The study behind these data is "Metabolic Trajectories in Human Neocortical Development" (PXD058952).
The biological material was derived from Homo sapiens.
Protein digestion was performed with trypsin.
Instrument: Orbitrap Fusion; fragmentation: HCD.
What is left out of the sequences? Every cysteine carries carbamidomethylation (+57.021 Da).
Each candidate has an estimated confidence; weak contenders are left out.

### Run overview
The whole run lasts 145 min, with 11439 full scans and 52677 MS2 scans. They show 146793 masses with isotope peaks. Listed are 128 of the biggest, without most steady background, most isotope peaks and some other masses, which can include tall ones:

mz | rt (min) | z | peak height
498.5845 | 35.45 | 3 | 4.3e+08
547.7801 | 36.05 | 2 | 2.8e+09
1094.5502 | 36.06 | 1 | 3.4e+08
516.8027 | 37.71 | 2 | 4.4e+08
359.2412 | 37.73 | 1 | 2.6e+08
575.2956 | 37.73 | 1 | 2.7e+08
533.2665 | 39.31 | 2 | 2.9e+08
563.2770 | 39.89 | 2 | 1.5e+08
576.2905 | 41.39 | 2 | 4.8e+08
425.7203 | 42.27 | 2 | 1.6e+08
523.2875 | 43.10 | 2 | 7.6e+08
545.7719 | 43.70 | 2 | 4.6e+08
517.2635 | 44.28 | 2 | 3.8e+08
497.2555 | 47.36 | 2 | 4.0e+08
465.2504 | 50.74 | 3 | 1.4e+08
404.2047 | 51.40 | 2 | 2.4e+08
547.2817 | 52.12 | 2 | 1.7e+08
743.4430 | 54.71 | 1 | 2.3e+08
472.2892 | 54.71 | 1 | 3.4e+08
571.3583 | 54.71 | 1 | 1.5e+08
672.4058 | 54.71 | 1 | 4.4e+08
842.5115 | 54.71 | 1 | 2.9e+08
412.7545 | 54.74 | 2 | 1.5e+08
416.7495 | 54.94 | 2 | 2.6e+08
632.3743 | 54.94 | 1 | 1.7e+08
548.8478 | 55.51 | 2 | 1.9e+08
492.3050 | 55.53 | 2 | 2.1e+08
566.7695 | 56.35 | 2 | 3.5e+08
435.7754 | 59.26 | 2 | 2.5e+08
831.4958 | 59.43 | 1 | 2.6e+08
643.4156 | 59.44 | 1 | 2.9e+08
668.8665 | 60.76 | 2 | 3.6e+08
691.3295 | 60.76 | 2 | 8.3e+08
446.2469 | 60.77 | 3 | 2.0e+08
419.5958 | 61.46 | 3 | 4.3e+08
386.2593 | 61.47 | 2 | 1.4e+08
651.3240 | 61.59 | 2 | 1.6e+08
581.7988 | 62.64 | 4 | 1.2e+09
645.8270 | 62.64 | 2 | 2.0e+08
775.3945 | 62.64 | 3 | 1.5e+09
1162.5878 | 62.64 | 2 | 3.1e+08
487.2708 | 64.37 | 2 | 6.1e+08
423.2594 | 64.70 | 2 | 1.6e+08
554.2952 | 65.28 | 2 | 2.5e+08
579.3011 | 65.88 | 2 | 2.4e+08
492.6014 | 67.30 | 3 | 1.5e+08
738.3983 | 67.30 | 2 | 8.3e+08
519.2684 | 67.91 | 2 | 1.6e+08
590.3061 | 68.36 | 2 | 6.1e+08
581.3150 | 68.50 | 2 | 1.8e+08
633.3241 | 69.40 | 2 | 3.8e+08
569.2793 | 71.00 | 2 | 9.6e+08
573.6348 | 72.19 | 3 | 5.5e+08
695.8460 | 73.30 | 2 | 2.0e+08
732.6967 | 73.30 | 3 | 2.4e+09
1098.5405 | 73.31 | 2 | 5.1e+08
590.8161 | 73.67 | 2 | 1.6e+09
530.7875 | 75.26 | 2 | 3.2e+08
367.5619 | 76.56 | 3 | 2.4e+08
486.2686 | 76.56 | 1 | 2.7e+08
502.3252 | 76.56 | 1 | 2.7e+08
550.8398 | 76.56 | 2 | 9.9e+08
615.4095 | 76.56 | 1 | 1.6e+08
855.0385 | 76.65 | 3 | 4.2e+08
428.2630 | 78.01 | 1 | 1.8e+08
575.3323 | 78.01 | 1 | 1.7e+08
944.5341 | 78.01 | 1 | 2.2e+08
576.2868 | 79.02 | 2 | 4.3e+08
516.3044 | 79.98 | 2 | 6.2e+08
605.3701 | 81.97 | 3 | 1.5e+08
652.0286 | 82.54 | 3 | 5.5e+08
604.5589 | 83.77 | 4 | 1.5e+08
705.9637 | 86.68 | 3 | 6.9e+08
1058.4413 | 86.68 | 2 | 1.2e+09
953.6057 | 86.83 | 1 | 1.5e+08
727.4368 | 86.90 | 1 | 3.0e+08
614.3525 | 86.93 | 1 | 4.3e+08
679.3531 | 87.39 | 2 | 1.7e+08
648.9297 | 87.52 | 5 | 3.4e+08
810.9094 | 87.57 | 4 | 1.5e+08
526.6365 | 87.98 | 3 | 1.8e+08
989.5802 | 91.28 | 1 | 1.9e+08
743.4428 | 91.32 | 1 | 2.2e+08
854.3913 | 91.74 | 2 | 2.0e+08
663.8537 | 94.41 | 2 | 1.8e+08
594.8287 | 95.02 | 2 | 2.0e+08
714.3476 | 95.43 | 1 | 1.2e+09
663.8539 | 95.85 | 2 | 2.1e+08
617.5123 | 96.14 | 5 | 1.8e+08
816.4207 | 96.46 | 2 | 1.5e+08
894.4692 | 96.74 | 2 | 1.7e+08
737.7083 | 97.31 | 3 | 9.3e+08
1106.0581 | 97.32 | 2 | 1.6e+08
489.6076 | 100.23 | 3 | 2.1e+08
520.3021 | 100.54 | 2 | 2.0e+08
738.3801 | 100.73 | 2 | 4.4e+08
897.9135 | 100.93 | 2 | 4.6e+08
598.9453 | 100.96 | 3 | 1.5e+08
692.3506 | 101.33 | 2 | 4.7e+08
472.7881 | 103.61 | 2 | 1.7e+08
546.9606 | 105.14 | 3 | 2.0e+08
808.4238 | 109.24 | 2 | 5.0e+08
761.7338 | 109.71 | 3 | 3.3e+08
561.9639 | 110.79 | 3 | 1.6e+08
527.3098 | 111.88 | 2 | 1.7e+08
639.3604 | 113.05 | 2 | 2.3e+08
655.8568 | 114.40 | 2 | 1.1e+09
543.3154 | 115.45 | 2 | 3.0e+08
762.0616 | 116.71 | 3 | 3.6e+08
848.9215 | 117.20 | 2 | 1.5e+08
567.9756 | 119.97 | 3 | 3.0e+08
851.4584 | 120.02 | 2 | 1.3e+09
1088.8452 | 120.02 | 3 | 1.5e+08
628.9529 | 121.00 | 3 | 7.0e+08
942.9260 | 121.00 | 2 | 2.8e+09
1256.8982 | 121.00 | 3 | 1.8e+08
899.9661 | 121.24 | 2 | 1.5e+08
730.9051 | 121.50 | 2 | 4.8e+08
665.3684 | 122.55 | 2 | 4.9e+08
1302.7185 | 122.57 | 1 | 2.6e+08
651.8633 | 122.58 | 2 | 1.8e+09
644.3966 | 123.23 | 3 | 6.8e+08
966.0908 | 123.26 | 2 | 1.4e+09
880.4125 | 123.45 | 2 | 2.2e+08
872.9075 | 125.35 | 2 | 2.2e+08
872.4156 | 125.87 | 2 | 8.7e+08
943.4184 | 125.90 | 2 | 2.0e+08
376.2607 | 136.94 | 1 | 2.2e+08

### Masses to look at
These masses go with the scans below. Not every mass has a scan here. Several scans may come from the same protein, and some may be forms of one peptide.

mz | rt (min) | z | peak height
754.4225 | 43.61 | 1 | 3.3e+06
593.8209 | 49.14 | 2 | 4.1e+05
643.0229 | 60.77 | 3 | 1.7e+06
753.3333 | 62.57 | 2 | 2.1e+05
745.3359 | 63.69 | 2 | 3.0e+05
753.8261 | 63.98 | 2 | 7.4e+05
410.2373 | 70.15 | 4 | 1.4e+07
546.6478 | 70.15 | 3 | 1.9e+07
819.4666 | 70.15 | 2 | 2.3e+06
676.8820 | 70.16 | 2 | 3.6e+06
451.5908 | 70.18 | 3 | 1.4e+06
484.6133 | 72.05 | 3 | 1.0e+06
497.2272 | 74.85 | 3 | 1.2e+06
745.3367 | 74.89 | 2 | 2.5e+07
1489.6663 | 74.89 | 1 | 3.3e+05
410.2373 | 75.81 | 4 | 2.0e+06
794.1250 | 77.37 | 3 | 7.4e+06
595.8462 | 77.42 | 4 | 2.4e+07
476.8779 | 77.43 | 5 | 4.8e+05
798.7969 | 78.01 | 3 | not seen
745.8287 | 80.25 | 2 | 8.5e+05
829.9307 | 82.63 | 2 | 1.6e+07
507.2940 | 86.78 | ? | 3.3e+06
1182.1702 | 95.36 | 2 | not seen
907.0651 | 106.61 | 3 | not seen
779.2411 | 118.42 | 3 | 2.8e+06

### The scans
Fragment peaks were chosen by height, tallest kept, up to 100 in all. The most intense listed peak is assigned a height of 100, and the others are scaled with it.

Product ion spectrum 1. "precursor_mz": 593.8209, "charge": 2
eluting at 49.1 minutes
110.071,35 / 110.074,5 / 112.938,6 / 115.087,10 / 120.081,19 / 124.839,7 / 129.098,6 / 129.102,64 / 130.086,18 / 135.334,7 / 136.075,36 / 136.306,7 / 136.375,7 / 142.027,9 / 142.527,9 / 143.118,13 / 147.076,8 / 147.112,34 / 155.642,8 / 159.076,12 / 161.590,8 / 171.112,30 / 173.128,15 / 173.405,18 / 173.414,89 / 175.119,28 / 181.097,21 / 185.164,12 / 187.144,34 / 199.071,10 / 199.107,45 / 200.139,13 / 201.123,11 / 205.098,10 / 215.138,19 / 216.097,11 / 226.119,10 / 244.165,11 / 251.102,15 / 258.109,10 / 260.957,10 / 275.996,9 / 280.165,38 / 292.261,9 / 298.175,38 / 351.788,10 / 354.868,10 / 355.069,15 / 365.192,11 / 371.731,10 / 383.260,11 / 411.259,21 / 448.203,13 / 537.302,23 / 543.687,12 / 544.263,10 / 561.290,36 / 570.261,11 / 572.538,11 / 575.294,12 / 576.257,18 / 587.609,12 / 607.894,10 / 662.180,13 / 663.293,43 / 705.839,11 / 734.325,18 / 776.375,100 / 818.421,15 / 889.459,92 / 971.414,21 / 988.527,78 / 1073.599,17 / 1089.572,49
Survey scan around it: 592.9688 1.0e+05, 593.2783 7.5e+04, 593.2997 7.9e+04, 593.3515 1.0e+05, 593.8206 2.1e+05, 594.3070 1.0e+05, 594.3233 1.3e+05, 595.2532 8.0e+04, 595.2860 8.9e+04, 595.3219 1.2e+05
Candidates:
- PTVIISQEGDK (confidence 0.99)
Source protein: Fatty acid-binding protein, brain (FABP7, O15540)
Ion assignments: 129.10: y1-H2O+ | 130.09: y1-NH3+ | 147.11: y1+ | 171.11: a2+ | 173.13: int. TV-CO | 181.10: b2-H2O+ | 199.11: b2+ | 201.12: int. TV | 216.10: int. SQ | 258.11: int. QE | 280.17: b3-H2O+ | 298.18: b3+ | 411.26: b4+ | 448.20: y4+ | 576.26: y5+ | 663.29: y6+ | 776.38: y7+ | 889.46: y8+ | 988.53: y9+ | 1089.57: y10+

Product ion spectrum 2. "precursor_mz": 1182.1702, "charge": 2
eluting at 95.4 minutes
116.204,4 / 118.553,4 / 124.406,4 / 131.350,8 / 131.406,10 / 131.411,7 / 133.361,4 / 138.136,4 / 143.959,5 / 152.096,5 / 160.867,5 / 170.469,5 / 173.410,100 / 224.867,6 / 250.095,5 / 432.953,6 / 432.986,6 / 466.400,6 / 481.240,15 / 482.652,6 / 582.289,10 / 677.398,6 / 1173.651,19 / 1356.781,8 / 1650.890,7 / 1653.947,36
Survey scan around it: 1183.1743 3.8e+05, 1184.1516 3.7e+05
Candidates:
- [Gln->pyro-Glu]-QVGNVTKPTVIISQEGDKVVIR (confidence 0.60)
- other (confidence 0.40)
Source protein: Fatty acid-binding protein, brain (FABP7, O15540), if the peptide is right
Ion assignments: 481.24: b5+ | 582.29: b6+ | 1173.65: prec-NH3++ | 1356.78: y12+ | 1653.95: y15+

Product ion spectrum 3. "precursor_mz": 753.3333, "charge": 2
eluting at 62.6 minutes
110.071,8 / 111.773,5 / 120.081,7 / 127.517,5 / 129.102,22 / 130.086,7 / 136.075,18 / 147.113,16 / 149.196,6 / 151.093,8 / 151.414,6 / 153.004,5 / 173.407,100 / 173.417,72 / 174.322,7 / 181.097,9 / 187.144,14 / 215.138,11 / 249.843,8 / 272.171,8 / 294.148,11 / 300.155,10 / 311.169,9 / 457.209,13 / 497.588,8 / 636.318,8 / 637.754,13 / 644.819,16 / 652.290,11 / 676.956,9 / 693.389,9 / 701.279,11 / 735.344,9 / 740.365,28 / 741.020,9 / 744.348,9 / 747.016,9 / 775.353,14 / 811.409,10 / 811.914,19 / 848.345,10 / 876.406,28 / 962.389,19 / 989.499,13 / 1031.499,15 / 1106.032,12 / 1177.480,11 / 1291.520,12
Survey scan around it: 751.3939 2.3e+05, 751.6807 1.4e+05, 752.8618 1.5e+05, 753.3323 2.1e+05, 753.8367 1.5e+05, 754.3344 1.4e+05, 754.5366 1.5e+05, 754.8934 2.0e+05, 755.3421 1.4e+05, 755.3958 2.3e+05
Candidates:
- LTNSQNFDEYM[Oxidation]K (confidence 0.99)
Source protein: Fatty acid-binding protein, brain (FABP7, O15540)
Ion assignments: 120.08: immonium F | 129.10: y1-H2O+ | 130.09: y1-NH3+ | 136.08: immonium Y | 147.11: y1+ | 187.14: a2+ | 215.14: b2+ | 294.15: y2+ | 311.17: b3-H2O+ | 457.21: y3+ | 637.75: y10-NH3++ | 701.28: y5+ | 848.35: y6+ | 962.39: y7+ | 1177.48: y9+ | 1291.52: y10+

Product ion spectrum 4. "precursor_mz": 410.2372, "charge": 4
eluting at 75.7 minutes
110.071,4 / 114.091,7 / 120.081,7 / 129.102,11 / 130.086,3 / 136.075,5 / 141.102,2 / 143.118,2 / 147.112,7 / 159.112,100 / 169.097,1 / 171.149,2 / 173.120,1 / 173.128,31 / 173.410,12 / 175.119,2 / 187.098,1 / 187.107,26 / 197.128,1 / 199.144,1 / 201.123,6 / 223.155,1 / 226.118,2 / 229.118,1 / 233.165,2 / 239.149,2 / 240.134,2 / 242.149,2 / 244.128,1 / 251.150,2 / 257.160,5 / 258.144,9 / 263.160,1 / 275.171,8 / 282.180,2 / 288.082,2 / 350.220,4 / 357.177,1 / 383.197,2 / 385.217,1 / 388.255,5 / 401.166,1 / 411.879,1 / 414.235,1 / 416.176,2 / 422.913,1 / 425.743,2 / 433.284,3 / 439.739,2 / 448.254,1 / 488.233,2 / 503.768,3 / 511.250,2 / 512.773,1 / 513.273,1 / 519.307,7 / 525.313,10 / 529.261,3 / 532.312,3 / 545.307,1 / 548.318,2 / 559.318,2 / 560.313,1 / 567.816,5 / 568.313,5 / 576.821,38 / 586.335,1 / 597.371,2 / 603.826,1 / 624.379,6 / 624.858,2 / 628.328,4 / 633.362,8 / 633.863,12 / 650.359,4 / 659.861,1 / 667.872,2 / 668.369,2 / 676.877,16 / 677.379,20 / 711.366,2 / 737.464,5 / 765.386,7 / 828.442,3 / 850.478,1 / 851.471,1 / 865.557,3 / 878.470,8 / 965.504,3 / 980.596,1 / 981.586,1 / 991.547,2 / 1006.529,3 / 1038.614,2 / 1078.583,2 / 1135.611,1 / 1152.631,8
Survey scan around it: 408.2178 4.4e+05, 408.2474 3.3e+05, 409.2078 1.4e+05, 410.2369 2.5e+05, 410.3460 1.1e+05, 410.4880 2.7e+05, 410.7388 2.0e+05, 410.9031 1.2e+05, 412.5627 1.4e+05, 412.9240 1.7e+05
Candidates:
- SVVSLDGDKLVHIQK (confidence 0.99)
Source protein: Fatty acid-binding protein, brain (FABP7, O15540)
Ion assignments: 110.07: immonium H | 129.10: y1-H2O+ | 130.09: y1-NH3+ | 147.11: y1+ | 159.11: a2+ | 169.10: b2-H2O+ | 171.15: int. VV-CO | 173.13: int. SL-CO | 187.11: b2+ | 199.14: int. VV | 201.12: int. SL | 223.16: int. HI-CO | 229.12: int. LD | 242.15: int. IQ | 244.13: int. DK | 251.15: int. HI | 257.16: y2-H2O+ | 258.14: y2-NH3+ | 263.16: y4++ | 275.17: y2+ | 288.08: int. DGD | 350.22: int. LVH | 388.26: y3+ | 401.17: int. LDGD | 414.24: int. GDKL | 416.18: int. DGDK | 433.28: y7++ | 519.31: y9++ | 525.31: y4+ | 567.82: y10-H2O++ | 568.31: y10-NH3++ | 576.82: y10++ | 624.38: y5+ | 633.36: y11++ | 633.86: y11++ M+1 | 667.87: y12-H2O++ | 668.37: y12-NH3++ | 676.88: y12++ | 677.38: y12++ M+1 | 737.46: y6+ | 865.56: y7+ | 980.60: y8+ | 1135.61: y10-NH3+ | 1152.63: y10+

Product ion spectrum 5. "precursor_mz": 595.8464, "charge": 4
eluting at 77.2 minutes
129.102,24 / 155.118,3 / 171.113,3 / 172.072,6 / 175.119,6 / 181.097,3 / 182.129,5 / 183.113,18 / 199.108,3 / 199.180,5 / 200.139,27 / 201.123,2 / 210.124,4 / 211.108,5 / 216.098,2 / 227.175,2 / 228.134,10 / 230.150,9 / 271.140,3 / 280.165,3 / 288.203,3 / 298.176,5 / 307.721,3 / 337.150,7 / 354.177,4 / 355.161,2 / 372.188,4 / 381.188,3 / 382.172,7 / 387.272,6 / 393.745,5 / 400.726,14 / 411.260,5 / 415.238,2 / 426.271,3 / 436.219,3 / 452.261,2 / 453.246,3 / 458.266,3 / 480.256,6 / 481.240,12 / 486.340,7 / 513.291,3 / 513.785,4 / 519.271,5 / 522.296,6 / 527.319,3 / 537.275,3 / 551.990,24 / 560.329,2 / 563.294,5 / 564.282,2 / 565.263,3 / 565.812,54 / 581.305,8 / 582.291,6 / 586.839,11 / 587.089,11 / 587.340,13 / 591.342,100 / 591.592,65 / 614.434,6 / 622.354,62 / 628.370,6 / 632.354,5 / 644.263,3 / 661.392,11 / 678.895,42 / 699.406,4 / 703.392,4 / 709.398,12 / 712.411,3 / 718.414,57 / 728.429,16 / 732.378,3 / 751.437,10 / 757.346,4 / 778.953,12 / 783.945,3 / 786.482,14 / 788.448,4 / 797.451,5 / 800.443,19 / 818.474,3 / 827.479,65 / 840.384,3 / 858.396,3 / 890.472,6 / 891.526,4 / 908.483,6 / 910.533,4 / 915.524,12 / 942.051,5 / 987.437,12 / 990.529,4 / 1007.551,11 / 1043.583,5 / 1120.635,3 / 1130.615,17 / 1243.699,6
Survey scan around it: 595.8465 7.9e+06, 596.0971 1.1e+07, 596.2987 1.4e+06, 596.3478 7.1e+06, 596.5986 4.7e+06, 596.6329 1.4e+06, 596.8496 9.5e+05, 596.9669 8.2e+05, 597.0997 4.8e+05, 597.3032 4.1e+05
Candidates:
- QVGNVTKPTVIISQEGDKVVIR (confidence 0.99)
Source protein: Fatty acid-binding protein, brain (FABP7, O15540)
Ion assignments: 171.11: int. PT-CO | 172.07: int. GN | 175.12: y1+ | 181.10: int. PT-H2O | 183.11: int. VT-H2O | 199.11: int. PT | 199.18: int. II-CO | 200.14: a2+ | 201.12: int. VT | 210.12: b2-H2O+ | 211.11: b2-NH3+ | 216.10: int. SQ | 227.18: int. II | 228.13: b2+ | 230.15: int. TK | 271.14: int. VGN | 280.17: int. PTV-H2O | 288.20: y2+ | 298.18: int. PTV | 307.72: y5++ | 372.19: int. GNVT | 381.19: b4-H2O+ | 382.17: b4-NH3+ | 387.27: y3+ | 393.75: y7++ | 411.26: int. PTVI | 415.24: y11+++ | 426.27: int. VTKP | 458.27: y8++ | 480.26: b5-H2O+ | 481.24: b5-NH3+ | 486.34: y4+ | 513.29: y9-H2O++ | 513.79: y9-NH3++ | 522.30: y9++ | 551.99: y15+++ | 560.33: b11-H2O++ | 565.81: y10++ | 581.31: b6-H2O+ | 582.29: b6-NH3+ | 591.34: prec-H2O++++ | 591.59: prec-NH3++++ | 614.43: y5+ | 622.35: y11++ | 628.37: y17+++ | 661.39: y18+++ | 678.90: y12++ | 699.41: y19+++ | 709.40: b7-H2O+ | 718.41: y20+++ | 728.43: y13++ | 751.44: y21+++ | 778.95: y14++ | 786.48: y7+ | 818.47: y15-H2O++ | 827.48: y15++ | 891.53: y16++ | 908.48: b9-NH3+ | 915.52: y8+ | 942.05: y17++ | 1007.55: b10-NH3+ | 1043.58: y9+ | 1120.64: b11-NH3+ | 1130.62: y10+ | 1243.70: y11+

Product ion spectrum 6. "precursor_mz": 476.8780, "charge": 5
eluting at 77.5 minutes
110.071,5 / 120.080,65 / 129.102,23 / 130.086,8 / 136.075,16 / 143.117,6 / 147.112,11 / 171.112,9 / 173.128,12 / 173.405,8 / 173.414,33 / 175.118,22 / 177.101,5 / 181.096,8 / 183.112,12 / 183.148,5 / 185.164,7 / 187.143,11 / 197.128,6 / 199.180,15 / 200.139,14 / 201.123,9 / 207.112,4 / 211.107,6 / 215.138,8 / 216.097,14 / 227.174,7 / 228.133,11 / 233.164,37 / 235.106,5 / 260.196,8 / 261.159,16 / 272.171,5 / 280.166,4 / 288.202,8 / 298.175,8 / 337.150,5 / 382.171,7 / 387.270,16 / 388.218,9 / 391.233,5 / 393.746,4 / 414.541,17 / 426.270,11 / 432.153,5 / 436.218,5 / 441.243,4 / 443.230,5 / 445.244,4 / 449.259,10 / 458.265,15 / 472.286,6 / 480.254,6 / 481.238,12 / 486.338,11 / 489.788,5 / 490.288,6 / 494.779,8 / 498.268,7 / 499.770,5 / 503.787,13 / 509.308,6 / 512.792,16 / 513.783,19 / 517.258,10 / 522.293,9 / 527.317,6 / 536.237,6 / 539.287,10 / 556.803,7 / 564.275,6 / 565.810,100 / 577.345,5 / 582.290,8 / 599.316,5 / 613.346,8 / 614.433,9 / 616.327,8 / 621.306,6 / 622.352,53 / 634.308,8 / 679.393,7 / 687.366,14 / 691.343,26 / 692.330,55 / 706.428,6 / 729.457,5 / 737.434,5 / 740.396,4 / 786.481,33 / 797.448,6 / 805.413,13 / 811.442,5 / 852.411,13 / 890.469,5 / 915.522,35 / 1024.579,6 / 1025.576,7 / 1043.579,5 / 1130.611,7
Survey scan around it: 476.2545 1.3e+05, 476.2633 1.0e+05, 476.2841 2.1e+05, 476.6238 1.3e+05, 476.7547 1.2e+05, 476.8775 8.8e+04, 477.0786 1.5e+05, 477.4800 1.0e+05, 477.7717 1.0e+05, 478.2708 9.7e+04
Same neutral mass as scan 5, in a different charge state and at about the same time. The peaks in common include scan 5's y7++, y8+, y8++, y9+, y9++, y10+, y10++ and y11++.
Candidates:
- QVGNVTKPTVIISQEGDKVVIR (confidence 0.99)
Source protein: Fatty acid-binding protein, brain (FABP7, O15540)
Ion assignments: 173.13: int. VT-CO | 175.12: y1+ | 183.11: int. VT-H2O | 199.18: int. II-CO | 200.14: a2+ | 201.12: int. VT | 211.11: b2-NH3+ | 216.10: int. SQ | 227.17: int. II | 228.13: b2+ | 280.17: int. PTV-H2O | 288.20: y2+ | 298.18: int. PTV | 382.17: b4-NH3+ | 387.27: y3+ | 393.75: y7++ | 426.27: int. VTKP | 449.26: y8-H2O++ | 458.27: y8++ | 480.25: b5-H2O+ | 481.24: b5-NH3+ | 486.34: y4+ | 498.27: b5+ | 503.79: b10-H2O++ | 512.79: b10++ | 513.78: y9-NH3++ | 522.29: y9++ | 556.80: y10-H2O++ | 565.81: y10++ | 582.29: b6-NH3+ | 599.32: b6+ | 613.35: y11-H2O++ | 614.43: y5+ | 622.35: y11++ | 729.46: y6+ | 786.48: y7+ | 915.52: y8+ | 1024.58: b10+ | 1025.58: y9-H2O+ | 1043.58: y9+ | 1130.61: y10+

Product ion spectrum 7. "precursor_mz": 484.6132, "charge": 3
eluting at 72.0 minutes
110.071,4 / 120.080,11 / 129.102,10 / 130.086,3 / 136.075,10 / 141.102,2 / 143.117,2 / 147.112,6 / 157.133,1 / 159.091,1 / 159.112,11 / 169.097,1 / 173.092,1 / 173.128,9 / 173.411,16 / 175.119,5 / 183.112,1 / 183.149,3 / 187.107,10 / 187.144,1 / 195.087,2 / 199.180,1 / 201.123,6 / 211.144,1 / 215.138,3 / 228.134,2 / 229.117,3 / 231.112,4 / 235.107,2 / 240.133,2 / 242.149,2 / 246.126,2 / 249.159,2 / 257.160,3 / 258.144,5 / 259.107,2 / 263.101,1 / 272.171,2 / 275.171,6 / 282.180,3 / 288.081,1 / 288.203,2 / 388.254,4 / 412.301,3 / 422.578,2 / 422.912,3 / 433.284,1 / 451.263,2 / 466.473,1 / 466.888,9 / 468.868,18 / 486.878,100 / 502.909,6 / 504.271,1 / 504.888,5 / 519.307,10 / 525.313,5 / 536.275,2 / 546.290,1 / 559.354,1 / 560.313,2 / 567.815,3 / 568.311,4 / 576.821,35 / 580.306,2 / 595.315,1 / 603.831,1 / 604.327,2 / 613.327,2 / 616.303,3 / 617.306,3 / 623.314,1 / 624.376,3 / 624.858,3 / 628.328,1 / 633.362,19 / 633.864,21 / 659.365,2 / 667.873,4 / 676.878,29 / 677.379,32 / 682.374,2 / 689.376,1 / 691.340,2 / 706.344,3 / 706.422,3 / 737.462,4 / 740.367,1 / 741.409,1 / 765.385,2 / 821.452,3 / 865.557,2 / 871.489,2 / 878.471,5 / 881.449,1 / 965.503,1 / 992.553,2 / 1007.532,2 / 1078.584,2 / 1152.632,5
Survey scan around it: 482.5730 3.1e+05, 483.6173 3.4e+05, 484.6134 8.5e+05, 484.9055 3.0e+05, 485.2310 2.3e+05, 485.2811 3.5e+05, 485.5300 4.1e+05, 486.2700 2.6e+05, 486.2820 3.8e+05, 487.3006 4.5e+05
Against scan 4, this peptide measures about 186.10 Da lighter. The peaks in common include scan 4's y6+, y7+, y7++, y9++, y10+, y10++, y11++ and y12++.
Candidates:
- VSLDGDKLVHIQK (confidence 0.99)
Source protein: Fatty acid-binding protein, brain (FABP7, O15540)
Ion assignments: 110.07: immonium H | 129.10: y1-H2O+ | 130.09: y1-NH3+ | 147.11: y1+ | 159.11: a2+ | 169.10: b2-H2O+ | 187.11: b2+ | 257.16: y2-H2O+ | 258.14: y2-NH3+ | 275.17: y2+ | 282.18: b3-H2O+ | 288.08: int. DGD | 388.25: y3+ | 422.58: y11+++ | 422.91: y11+++ M+1 | 433.28: y7++ | 519.31: y9++ | 525.31: y4+ | 567.82: y10-H2O++ | 568.31: y10-NH3++ | 576.82: y10++ | 624.38: y5+ | 633.36: y11++ | 633.86: y11++ M+1 | 667.87: y12-H2O++ | 676.88: y12++ | 677.38: y12++ M+1 | 737.46: y6+ | 865.56: y7+ | 1152.63: y10+

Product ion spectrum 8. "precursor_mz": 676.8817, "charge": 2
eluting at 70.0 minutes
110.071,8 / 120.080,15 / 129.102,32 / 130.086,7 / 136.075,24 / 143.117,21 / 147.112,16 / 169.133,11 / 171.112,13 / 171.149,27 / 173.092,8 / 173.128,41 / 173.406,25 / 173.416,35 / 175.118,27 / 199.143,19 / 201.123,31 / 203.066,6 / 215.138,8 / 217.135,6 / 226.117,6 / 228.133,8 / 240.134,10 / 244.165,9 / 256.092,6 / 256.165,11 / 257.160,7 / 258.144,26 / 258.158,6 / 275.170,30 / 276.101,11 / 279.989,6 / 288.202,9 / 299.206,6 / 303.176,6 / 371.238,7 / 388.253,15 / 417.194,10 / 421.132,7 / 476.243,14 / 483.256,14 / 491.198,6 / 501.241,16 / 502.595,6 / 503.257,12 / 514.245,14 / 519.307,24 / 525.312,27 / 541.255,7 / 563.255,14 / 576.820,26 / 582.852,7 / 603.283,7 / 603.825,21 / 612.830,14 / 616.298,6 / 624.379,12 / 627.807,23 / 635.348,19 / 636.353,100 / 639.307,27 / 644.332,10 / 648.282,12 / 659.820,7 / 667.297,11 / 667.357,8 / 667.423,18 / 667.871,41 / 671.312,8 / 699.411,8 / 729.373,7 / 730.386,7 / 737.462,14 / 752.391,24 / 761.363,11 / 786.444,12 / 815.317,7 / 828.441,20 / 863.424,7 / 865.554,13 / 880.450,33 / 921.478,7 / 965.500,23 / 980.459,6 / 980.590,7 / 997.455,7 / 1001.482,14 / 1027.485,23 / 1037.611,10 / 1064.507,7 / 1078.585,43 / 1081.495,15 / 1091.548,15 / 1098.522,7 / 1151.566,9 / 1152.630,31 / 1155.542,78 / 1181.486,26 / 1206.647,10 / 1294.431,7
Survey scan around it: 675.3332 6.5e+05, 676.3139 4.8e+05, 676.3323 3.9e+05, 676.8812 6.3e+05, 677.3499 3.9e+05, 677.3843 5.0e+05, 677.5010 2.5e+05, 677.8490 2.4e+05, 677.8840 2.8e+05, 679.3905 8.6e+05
Relative to scan 7, this peptide measures about 99.07 Da lighter. The peaks in common include scan 7's y3+, y4+, y5+, y6+, y7+, y9++, y10+ and y10++.
Candidates:
- SLDGDKLVHIQK (confidence 0.99)
Source protein: Fatty acid-binding protein, brain (FABP7, O15540)
Ion assignments: 110.07: immonium H | 129.10: y1-H2O+ | 130.09: y1-NH3+ | 147.11: y1+ | 173.13: a2+ | 201.12: b2+ | 257.16: y2-H2O+ | 258.14: y2-NH3+ | 275.17: y2+ | 388.25: y3+ | 483.26: b9++ | 519.31: y9++ | 525.31: y4+ | 576.82: y10++ | 603.83: b11++ | 616.30: b6+ | 624.38: y5+ | 667.87: prec-H2O++ | 729.37: b7+ | 737.46: y6+ | 828.44: b8+ | 865.55: y7+ | 965.50: b9+ | 980.59: y8+ | 1037.61: y9+ | 1078.59: b10+ | 1152.63: y10+ | 1206.65: b11+

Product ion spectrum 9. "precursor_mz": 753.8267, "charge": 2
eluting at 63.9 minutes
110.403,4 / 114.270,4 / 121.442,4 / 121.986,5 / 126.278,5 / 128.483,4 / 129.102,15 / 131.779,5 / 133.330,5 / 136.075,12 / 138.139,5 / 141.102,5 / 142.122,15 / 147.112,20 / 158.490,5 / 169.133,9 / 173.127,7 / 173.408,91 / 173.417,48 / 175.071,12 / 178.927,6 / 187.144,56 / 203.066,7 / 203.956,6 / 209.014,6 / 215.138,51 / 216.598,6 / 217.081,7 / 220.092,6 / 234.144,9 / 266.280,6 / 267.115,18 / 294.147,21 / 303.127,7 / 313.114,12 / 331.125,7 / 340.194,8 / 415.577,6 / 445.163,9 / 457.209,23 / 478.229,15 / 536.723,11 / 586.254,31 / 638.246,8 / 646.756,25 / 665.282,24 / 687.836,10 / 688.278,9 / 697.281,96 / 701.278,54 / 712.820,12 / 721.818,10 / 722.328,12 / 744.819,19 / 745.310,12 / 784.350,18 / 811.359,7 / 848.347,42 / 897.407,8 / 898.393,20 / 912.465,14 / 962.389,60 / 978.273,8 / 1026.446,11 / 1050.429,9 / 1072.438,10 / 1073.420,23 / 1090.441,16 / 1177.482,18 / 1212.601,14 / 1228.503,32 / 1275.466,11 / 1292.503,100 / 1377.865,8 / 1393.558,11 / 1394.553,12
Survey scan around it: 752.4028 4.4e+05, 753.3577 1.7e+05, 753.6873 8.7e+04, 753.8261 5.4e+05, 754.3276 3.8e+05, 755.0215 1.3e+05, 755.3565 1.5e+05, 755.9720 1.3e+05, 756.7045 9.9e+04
Against scan 3, the neutral mass is about 0.99 Da heavier. Shared peaks include scan 3's b2+, y1+, y2+, y3+, y5+, y6+, y7+ and y9+. Shifted by that mass: that scan's y10+ to 1292.50.
Candidates:
- LTN[Deamidated]SQNFDEYM[Oxidation]K (confidence 0.99)
Source protein: Fatty acid-binding protein, brain (FABP7, O15540)
Ion assignments: 129.10: y1-H2O+ | 136.08: immonium Y | 147.11: y1+ | 175.07: int. N[Deamidated]S-CO | 187.14: a2+ | 203.07: int. N[Deamidated]S | 215.14: b2+ | 217.08: int. TN[Deamidated] | 294.15: y2+ | 313.11: int. N[Deamidated]SQ-H2O | 331.13: int. N[Deamidated]SQ | 445.16: int. N[Deamidated]SQN | 457.21: y3+ | 536.72: y8-H2O++ | 586.25: y4+ | 638.25: y10-NH3++ | 646.76: y10++ | 665.28: y11-CH4SO++ | 688.28: y11-H2O++ | 697.28: y11++ | 701.28: y5+ | 721.82: prec-CH4SO++ | 744.82: prec-H2O++ | 745.31: prec-NH3++ | 784.35: y6-CH4SO+ | 848.35: y6+ | 898.39: y7-CH4SO+ | 962.39: y7+ | 1026.45: y8-CH4SO+ | 1050.43: b9+ | 1072.44: y8-H2O+ | 1073.42: y8-NH3+ | 1090.44: y8+ | 1177.48: y9+ | 1228.50: y10-CH4SO+ | 1292.50: y10+ | 1393.56: y11+ | 1394.55: y11+ M+1

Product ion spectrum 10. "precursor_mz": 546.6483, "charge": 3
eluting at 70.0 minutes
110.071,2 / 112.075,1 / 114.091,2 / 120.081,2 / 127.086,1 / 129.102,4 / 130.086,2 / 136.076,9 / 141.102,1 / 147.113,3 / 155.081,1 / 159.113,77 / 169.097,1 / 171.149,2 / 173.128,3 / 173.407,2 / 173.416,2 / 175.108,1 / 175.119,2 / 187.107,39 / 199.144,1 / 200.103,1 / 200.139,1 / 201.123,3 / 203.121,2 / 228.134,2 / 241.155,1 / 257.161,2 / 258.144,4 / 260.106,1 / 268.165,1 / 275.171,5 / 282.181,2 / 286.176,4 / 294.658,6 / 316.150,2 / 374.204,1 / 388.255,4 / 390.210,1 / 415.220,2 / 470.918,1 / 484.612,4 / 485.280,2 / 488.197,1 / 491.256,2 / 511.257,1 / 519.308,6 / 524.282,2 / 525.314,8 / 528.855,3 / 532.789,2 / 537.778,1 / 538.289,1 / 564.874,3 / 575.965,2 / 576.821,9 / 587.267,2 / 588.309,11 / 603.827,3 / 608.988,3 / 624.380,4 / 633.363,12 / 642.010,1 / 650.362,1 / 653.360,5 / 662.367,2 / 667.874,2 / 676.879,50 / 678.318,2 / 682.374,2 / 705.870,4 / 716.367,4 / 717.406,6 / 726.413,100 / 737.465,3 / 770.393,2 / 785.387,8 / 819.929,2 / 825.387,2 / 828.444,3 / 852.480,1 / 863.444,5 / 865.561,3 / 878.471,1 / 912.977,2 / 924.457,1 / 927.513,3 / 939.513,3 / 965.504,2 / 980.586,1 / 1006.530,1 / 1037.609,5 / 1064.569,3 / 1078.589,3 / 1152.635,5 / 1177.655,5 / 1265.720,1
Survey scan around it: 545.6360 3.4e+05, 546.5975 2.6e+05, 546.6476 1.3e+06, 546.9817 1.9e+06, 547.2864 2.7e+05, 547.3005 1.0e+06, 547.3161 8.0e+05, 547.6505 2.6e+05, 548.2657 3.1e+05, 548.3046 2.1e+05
Same neutral mass as scan 4, at another charge, but 6 min earlier. The peaks in common include that scan's y6+, y7+, y8+, y9++, y10+, y10++, y11++ and y12++.
Candidates:
- SVVSLDGDKLVHIQK (confidence 0.99)
Source protein: Fatty acid-binding protein, brain (FABP7, O15540)
Ion assignments: 110.07: immonium H | 129.10: y1-H2O+ | 130.09: y1-NH3+ | 147.11: y1+ | 159.11: a2+ | 169.10: b2-H2O+ | 171.15: int. VV-CO | 173.13: int. SL-CO | 187.11: b2+ | 199.14: int. VV | 201.12: int. SL | 257.16: y2-H2O+ | 258.14: y2-NH3+ | 268.17: b3-H2O+ | 275.17: y2+ | 286.18: b3+ | 316.15: int. SLD | 388.26: y3+ | 415.22: int. VSLD | 484.61: y13+++ | 519.31: y9++ | 525.31: y4+ | 576.82: y10++ | 624.38: y5+ | 633.36: y11++ | 667.87: y12-H2O++ | 676.88: y12++ | 717.41: y13-H2O++ | 726.41: y13++ | 737.47: y6+ | 865.56: y7+ | 980.59: y8+ | 1037.61: y9+ | 1152.64: y10+ | 1265.72: y11+

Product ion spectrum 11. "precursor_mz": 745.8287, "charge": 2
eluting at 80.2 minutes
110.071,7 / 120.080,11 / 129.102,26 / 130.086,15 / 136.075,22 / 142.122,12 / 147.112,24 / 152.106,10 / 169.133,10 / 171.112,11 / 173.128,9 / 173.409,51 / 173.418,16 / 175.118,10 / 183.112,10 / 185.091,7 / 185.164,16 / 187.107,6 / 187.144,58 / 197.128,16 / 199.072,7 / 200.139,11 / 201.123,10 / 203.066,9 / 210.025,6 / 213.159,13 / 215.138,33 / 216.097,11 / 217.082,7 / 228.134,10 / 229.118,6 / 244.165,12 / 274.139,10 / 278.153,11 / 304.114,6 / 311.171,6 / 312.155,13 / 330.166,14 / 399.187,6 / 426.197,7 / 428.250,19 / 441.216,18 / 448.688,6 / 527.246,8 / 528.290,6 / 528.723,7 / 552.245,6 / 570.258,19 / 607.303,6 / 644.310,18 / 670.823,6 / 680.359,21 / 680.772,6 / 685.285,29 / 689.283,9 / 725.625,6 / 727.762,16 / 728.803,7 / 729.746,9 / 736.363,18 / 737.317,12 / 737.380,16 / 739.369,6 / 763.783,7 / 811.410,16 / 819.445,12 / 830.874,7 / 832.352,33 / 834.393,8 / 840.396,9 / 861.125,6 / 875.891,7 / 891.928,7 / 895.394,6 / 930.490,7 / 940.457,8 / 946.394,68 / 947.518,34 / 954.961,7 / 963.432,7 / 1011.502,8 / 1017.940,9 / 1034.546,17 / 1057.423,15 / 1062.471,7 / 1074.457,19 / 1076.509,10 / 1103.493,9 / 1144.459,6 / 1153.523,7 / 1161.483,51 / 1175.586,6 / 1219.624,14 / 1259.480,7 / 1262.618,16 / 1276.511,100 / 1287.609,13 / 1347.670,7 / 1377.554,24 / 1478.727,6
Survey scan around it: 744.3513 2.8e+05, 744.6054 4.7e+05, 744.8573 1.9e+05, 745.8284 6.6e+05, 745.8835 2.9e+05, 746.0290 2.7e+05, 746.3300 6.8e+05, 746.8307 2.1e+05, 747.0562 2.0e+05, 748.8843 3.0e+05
Compared with scan 9, this peptide measures about 16.00 Da lighter. Shared peaks include scan 9's b2+ and y1+. Shifted by that mass: that scan's y2+ to 278.15, y3+ to 441.22, y4+ to 570.26, y5+ to 685.29, y6+ to 832.35.
Candidates:
- LTN[Deamidated]SQNFDEYMK (confidence 0.99)
Source protein: Fatty acid-binding protein, brain (FABP7, O15540)
Ion assignments: 120.08: immonium F | 129.10: y1-H2O+ | 130.09: y1-NH3+ | 136.08: immonium Y | 147.11: y1+ | 187.14: a2+ | 197.13: b2-H2O+ | 199.07: int. TN[Deamidated]-H2O | 203.07: int. N[Deamidated]S | 215.14: b2+ | 216.10: int. SQ | 217.08: int. TN[Deamidated] | 278.15: y2+ | 304.11: int. TN[Deamidated]S | 312.16: b3-H2O+ | 330.17: b3+ | 399.19: b4-H2O+ | 441.22: y3+ | 527.25: b5-H2O+ | 528.72: y8-H2O++ | 552.25: y4-H2O+ | 570.26: y4+ | 680.77: y11-NH3++ | 685.29: y5+ | 689.28: y11++ | 737.32: prec-NH3++ | 832.35: y6+ | 946.39: y7+ | 1057.42: y8-NH3+ | 1074.46: y8+ | 1144.46: y9-NH3+ | 1161.48: y9+ | 1259.48: y10-NH3+ | 1276.51: y10+ | 1377.55: y11+

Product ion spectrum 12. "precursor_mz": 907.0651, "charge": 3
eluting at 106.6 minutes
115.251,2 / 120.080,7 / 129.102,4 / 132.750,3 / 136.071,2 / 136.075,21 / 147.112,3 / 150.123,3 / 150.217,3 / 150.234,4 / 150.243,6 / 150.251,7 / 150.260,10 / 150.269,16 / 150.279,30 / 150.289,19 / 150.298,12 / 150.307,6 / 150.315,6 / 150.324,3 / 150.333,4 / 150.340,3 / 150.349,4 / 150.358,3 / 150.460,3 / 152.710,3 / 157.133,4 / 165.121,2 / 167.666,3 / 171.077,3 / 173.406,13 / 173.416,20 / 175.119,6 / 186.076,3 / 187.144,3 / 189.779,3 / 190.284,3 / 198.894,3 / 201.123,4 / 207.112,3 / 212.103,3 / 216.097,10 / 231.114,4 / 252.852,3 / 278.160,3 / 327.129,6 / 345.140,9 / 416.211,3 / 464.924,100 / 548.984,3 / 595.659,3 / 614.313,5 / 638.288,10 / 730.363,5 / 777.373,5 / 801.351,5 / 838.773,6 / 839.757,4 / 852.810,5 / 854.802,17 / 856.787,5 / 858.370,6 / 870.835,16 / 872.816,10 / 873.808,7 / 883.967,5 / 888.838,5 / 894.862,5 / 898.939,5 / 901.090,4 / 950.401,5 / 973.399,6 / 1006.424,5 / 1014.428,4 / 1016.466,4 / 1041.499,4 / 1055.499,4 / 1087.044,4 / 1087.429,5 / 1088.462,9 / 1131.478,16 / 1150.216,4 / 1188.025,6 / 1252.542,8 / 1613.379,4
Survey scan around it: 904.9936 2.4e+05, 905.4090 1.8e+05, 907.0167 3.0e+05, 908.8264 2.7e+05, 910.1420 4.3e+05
Candidates:
- NTEISFQLGEEFDETTADDRNCK (confidence 0.90)
Source protein: Fatty acid-binding protein, brain (FABP7, O15540)
Ion assignments: 120.08: immonium F | 129.10: y1-H2O+ | 147.11: y1+ | 216.10: b2+ | 327.13: b3-H2O+ | 345.14: b3+ | 950.40: y16++ | 1014.43: y17++ | 1131.48: y19++ | 1188.03: y20++ | 1252.54: y21++

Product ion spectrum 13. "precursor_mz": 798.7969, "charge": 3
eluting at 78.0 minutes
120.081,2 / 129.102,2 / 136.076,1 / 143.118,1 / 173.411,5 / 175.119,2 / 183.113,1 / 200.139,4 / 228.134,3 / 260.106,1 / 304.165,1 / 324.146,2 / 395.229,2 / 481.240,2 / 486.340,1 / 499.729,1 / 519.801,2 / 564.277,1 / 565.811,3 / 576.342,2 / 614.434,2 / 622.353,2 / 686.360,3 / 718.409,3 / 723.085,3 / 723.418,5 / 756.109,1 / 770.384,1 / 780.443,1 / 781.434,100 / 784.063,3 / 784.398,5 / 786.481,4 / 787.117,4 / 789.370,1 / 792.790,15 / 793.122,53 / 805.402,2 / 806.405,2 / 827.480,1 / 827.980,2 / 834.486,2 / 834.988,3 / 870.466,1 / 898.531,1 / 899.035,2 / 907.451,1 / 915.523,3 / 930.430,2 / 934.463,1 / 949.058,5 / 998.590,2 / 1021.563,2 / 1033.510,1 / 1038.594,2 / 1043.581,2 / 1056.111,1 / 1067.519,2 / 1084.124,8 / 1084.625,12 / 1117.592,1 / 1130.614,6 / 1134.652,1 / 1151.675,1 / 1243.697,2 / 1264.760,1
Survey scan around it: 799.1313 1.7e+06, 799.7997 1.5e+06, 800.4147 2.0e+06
Compared with scan 5, this peptide measures about 14.01 Da heavier. Recurring here: that scan's y7+, y8+, y9+, y10+, y10++, y11+, y11++ and y15++. Shifted by that mass, divided by the ion's charge: scan 5's y16++ to 898.53, y17++ to 949.06, y20+++ to 723.09, y21+++ to 756.11.
Candidates:
- QVGNVTK[Methyl]PTVIISQEGDKVVIR (confidence 0.90)
Source protein: Fatty acid-binding protein, brain (FABP7, O15540)
Ion assignments: 175.12: y1+ | 200.14: a2+ | 228.13: b2+ | 481.24: b5-NH3+ | 486.34: y4+ | 519.80: b10++ | 565.81: y10++ | 576.34: b11++ | 614.43: y5+ | 622.35: y11++ | 723.09: y20+++ | 723.42: b7-H2O+ | 756.11: y21+++ | 786.48: y7+ | 792.79: prec-H2O+++ | 793.12: prec-NH3+++ | 827.48: y15++ | 827.98: y15++ M+1 | 898.53: y16++ | 899.04: y16++ M+1 | 915.52: y8+ | 949.06: y17++ | 998.59: y18++ | 1021.56: b10-NH3+ | 1038.59: b10+ | 1043.58: y9+ | 1084.12: y20++ | 1084.63: y20++ M+1 | 1130.61: y10+ | 1134.65: b11-NH3+ | 1151.68: b11+ | 1243.70: y11+ | 1264.76: b12+

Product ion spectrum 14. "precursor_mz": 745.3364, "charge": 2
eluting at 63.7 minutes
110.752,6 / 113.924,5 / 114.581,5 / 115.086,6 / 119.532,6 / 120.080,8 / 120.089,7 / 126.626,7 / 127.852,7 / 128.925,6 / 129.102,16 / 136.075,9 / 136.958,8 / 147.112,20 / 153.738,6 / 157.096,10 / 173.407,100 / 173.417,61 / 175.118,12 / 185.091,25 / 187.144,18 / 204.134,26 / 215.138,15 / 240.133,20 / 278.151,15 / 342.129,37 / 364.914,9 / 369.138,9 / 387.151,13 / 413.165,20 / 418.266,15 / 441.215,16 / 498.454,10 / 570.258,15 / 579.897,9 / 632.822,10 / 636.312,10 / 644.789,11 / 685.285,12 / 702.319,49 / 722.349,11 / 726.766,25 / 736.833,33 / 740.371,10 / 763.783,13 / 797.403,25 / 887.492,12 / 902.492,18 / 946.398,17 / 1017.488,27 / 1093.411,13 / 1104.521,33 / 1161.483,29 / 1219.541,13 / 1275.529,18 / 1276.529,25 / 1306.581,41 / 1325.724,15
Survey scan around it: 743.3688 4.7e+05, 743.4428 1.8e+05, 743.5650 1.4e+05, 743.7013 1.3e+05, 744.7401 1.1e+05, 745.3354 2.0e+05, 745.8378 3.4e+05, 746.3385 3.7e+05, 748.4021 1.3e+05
Compared with scan 11, this peptide measures about 0.98 Da lighter. Recurring here: scan 11's b2+, y1+, y2+, y3+, y4+, y5+, y7+ and y9+. Shifted by that mass: scan 11's y10+ to 1275.53.
Candidates:
- LTNSQNFDEYMK (confidence 0.99)
Source protein: Fatty acid-binding protein, brain (FABP7, O15540)
Ion assignments: 120.08: immonium F | 129.10: y1-H2O+ | 136.08: immonium Y | 147.11: y1+ | 187.14: a2+ | 215.14: b2+ | 278.15: y2+ | 441.22: y3+ | 570.26: y4+ | 685.29: y5+ | 946.40: y7+ | 1161.48: y9+ | 1275.53: y10+ | 1276.53: y10+ M+1
Likely interfering peptide: SPSDSGYSYETIGK (2+), giving 185.09: b2+ | 204.13: y2+ | 387.15: b4+ | 418.27: y4+ | 797.40: y7+ | 1017.49: y9+ | 1104.52: y10+ | 1219.54: y11+ | 1306.58: y12+

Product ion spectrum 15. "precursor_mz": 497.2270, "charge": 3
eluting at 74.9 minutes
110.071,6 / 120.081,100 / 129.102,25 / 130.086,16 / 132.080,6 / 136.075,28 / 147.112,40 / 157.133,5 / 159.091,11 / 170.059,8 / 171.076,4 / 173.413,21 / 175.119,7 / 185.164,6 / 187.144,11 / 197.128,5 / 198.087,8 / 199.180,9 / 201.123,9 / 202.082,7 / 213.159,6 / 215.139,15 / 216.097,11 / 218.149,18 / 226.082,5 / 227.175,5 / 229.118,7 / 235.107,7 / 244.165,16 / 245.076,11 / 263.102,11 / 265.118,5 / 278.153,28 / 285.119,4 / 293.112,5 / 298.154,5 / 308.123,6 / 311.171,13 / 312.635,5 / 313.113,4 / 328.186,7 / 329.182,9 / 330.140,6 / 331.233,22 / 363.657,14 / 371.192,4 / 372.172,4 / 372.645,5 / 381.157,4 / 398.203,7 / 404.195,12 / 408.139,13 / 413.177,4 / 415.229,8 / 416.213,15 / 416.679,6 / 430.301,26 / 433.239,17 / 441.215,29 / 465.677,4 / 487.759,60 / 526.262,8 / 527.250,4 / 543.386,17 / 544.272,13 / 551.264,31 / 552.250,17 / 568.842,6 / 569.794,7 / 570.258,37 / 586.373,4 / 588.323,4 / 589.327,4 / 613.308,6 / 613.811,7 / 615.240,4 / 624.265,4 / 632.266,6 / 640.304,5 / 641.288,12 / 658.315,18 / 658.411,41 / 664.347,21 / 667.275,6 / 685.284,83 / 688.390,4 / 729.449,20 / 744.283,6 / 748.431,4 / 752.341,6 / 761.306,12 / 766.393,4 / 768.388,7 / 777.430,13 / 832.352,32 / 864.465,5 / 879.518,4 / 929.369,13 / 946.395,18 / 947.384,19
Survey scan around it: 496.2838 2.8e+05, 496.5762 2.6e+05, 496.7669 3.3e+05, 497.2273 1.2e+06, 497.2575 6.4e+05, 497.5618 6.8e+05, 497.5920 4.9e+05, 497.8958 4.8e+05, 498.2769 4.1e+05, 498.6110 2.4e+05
Same neutral mass as scan 14, at another charge, but 11 min later. Shared peaks include scan 14's b2+, y1+, y2+, y3+, y4+, y5+ and y7+.
Candidates:
- LTNSQNFDEYMK (confidence 0.99)
Source protein: Fatty acid-binding protein, brain (FABP7, O15540)
Ion assignments: 120.08: immonium F | 129.10: y1-H2O+ | 130.09: y1-NH3+ | 136.08: immonium Y | 147.11: y1+ | 187.14: a2+ | 197.13: b2-H2O+ | 198.09: int. TN-H2O | 202.08: int. NS | 215.14: b2+ | 216.10: int. TN | 235.11: int. FD-CO | 245.08: int. DE | 263.10: int. FD | 265.12: int. EY-CO | 278.15: y2+ | 293.11: int. EY | 311.17: b3-H2O+ | 329.18: b3+ | 330.14: int. NSQ | 398.20: b4-H2O+ | 408.14: int. DEY | 416.21: b4+ | 416.68: y6++ | 441.22: y3+ | 526.26: b5-H2O+ | 527.25: b5-NH3+ | 544.27: b5+ | 552.25: y4-H2O+ | 570.26: y4+ | 640.30: b6-H2O+ | 641.29: b6-NH3+ | 658.32: b6+ | 667.28: y5-H2O+ | 685.28: y5+ | 832.35: y6+ | 929.37: y7-NH3+ | 946.40: y7+
Likely interfering peptide: WKDSDEADLVLAK (3+), giving 218.15: y2+ | 331.23: y3+ | 430.30: y4+ | 543.39: y5+ | 632.27: b5+ | 658.41: y6+ | 729.45: y7+ | 761.31: b6+

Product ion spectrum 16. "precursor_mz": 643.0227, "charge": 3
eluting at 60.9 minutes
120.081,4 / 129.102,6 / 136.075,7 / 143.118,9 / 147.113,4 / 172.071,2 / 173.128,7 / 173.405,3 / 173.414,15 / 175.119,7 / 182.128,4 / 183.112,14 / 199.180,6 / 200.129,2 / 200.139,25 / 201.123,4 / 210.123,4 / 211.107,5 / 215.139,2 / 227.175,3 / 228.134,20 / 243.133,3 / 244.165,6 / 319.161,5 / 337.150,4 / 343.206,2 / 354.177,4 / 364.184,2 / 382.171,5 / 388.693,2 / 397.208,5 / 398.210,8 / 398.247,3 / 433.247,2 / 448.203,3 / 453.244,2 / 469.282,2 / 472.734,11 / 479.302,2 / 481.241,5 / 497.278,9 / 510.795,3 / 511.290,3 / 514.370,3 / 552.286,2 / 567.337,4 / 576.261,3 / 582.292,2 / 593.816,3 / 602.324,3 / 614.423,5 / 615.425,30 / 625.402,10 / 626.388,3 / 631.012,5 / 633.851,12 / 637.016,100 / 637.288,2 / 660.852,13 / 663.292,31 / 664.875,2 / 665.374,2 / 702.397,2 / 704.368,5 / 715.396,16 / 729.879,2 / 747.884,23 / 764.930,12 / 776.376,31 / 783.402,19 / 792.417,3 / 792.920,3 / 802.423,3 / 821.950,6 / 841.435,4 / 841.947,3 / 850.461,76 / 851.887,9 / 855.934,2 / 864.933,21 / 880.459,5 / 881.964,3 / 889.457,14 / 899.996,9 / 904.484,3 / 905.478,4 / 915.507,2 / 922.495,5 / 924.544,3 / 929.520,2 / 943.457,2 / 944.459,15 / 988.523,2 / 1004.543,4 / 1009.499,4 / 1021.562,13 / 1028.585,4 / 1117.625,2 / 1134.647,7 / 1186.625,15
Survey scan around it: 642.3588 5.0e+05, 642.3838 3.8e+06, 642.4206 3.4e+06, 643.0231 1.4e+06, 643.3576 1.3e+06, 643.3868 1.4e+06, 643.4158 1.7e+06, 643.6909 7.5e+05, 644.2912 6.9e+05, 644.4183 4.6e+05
Against scan 13, this peptide measures about 467.32 Da lighter. The peaks in common include that scan's b2+. Shifted by that mass: scan 13's y5+ to 147.11 (y1+ here), y7+ to 319.16 (y3+ here), y8+ to 448.20 (y4+ here), y9+ to 576.26 (y5+ here), y10+ to 663.29 (y6+ here).
Candidates:
- QVGNVTK[Methyl]PTVIISQEGDK (confidence 0.90)
Source protein: Fatty acid-binding protein, brain (FABP7, O15540)
Ion assignments: 129.10: y1-H2O+ | 147.11: y1+ | 172.07: int. GN | 173.13: int. VT-CO | 183.11: int. VT-H2O | 199.18: int. II-CO | 200.14: a2+ | 201.12: int. VT | 210.12: b2-H2O+ | 211.11: b2-NH3+ | 227.18: int. II | 228.13: b2+ | 244.17: int. TK[Methyl] | 319.16: y3+ | 382.17: b4-NH3+ | 388.69: y7++ | 448.20: y4+ | 481.24: b5-NH3+ | 510.80: b10-H2O++ | 511.29: b10-NH3++ | 567.34: b11-H2O++ | 576.26: y5+ | 582.29: b6-NH3+ | 593.82: y11++ | 637.02: prec-H2O+++ | 663.29: y6+ | 664.88: y12++ | 665.37: y12++ M+1 | 715.40: y13++ | 764.93: y14++ | 776.38: y7+ | 821.95: y15++ | 841.95: y16-NH3++ | 850.46: y16++ | 881.96: b17-H2O++ | 889.46: y8+ | 900.00: y17++ | 922.50: b9-NH3+ | 988.52: y9+ | 1021.56: b10-NH3+ | 1134.65: b11-NH3+ | 1186.63: y11+

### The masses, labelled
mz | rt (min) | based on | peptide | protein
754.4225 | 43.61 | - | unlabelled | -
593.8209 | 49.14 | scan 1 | PTVIISQEGDK | FABP7
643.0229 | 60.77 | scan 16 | QVGNVTK[Methyl]PTVIISQEGDK | FABP7
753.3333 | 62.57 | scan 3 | LTNSQNFDEYM[Oxidation]K | FABP7
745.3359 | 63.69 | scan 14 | LTNSQNFDEYMK | FABP7
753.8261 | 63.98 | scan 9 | LTN[Deamidated]SQNFDEYM[Oxidation]K | FABP7
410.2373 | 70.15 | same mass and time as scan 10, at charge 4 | SVVSLDGDKLVHIQK | FABP7
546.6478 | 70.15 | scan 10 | SVVSLDGDKLVHIQK | FABP7
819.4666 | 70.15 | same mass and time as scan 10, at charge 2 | SVVSLDGDKLVHIQK | FABP7
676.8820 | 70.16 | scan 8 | SLDGDKLVHIQK | FABP7
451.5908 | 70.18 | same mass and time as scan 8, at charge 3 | SLDGDKLVHIQK | FABP7
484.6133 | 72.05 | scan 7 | VSLDGDKLVHIQK | FABP7
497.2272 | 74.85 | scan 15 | LTNSQNFDEYMK | FABP7
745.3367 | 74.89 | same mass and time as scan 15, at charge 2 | LTNSQNFDEYMK | FABP7
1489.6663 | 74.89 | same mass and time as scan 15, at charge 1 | LTNSQNFDEYMK | FABP7
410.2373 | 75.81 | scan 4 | SVVSLDGDKLVHIQK | FABP7
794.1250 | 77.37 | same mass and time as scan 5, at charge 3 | QVGNVTKPTVIISQEGDKVVIR | FABP7
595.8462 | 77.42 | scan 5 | QVGNVTKPTVIISQEGDKVVIR | FABP7
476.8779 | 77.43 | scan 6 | QVGNVTKPTVIISQEGDKVVIR | FABP7
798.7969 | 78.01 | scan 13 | QVGNVTK[Methyl]PTVIISQEGDKVVIR | FABP7
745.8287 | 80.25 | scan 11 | LTN[Deamidated]SQNFDEYMK | FABP7
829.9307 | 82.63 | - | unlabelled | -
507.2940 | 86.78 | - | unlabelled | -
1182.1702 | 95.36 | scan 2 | [Gln->pyro-Glu]-QVGNVTKPTVIISQEGDKVVIR (uncertain) | FABP7, if the peptide is right
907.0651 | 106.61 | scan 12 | NTEISFQLGEEFDETTADDRNCK | FABP7
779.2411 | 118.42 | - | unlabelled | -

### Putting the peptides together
- Scans 1, 3, 4, 5, 6, 7, 8, 9, 10, 11, 12, 13, 14, 15 and 16: 8 peptides of Fatty acid-binding protein, brain (FABP7, O15540). These scans cover residues 11-22, 32-53 and 60-97 of its 132 residues. Scan 2 may belong here too.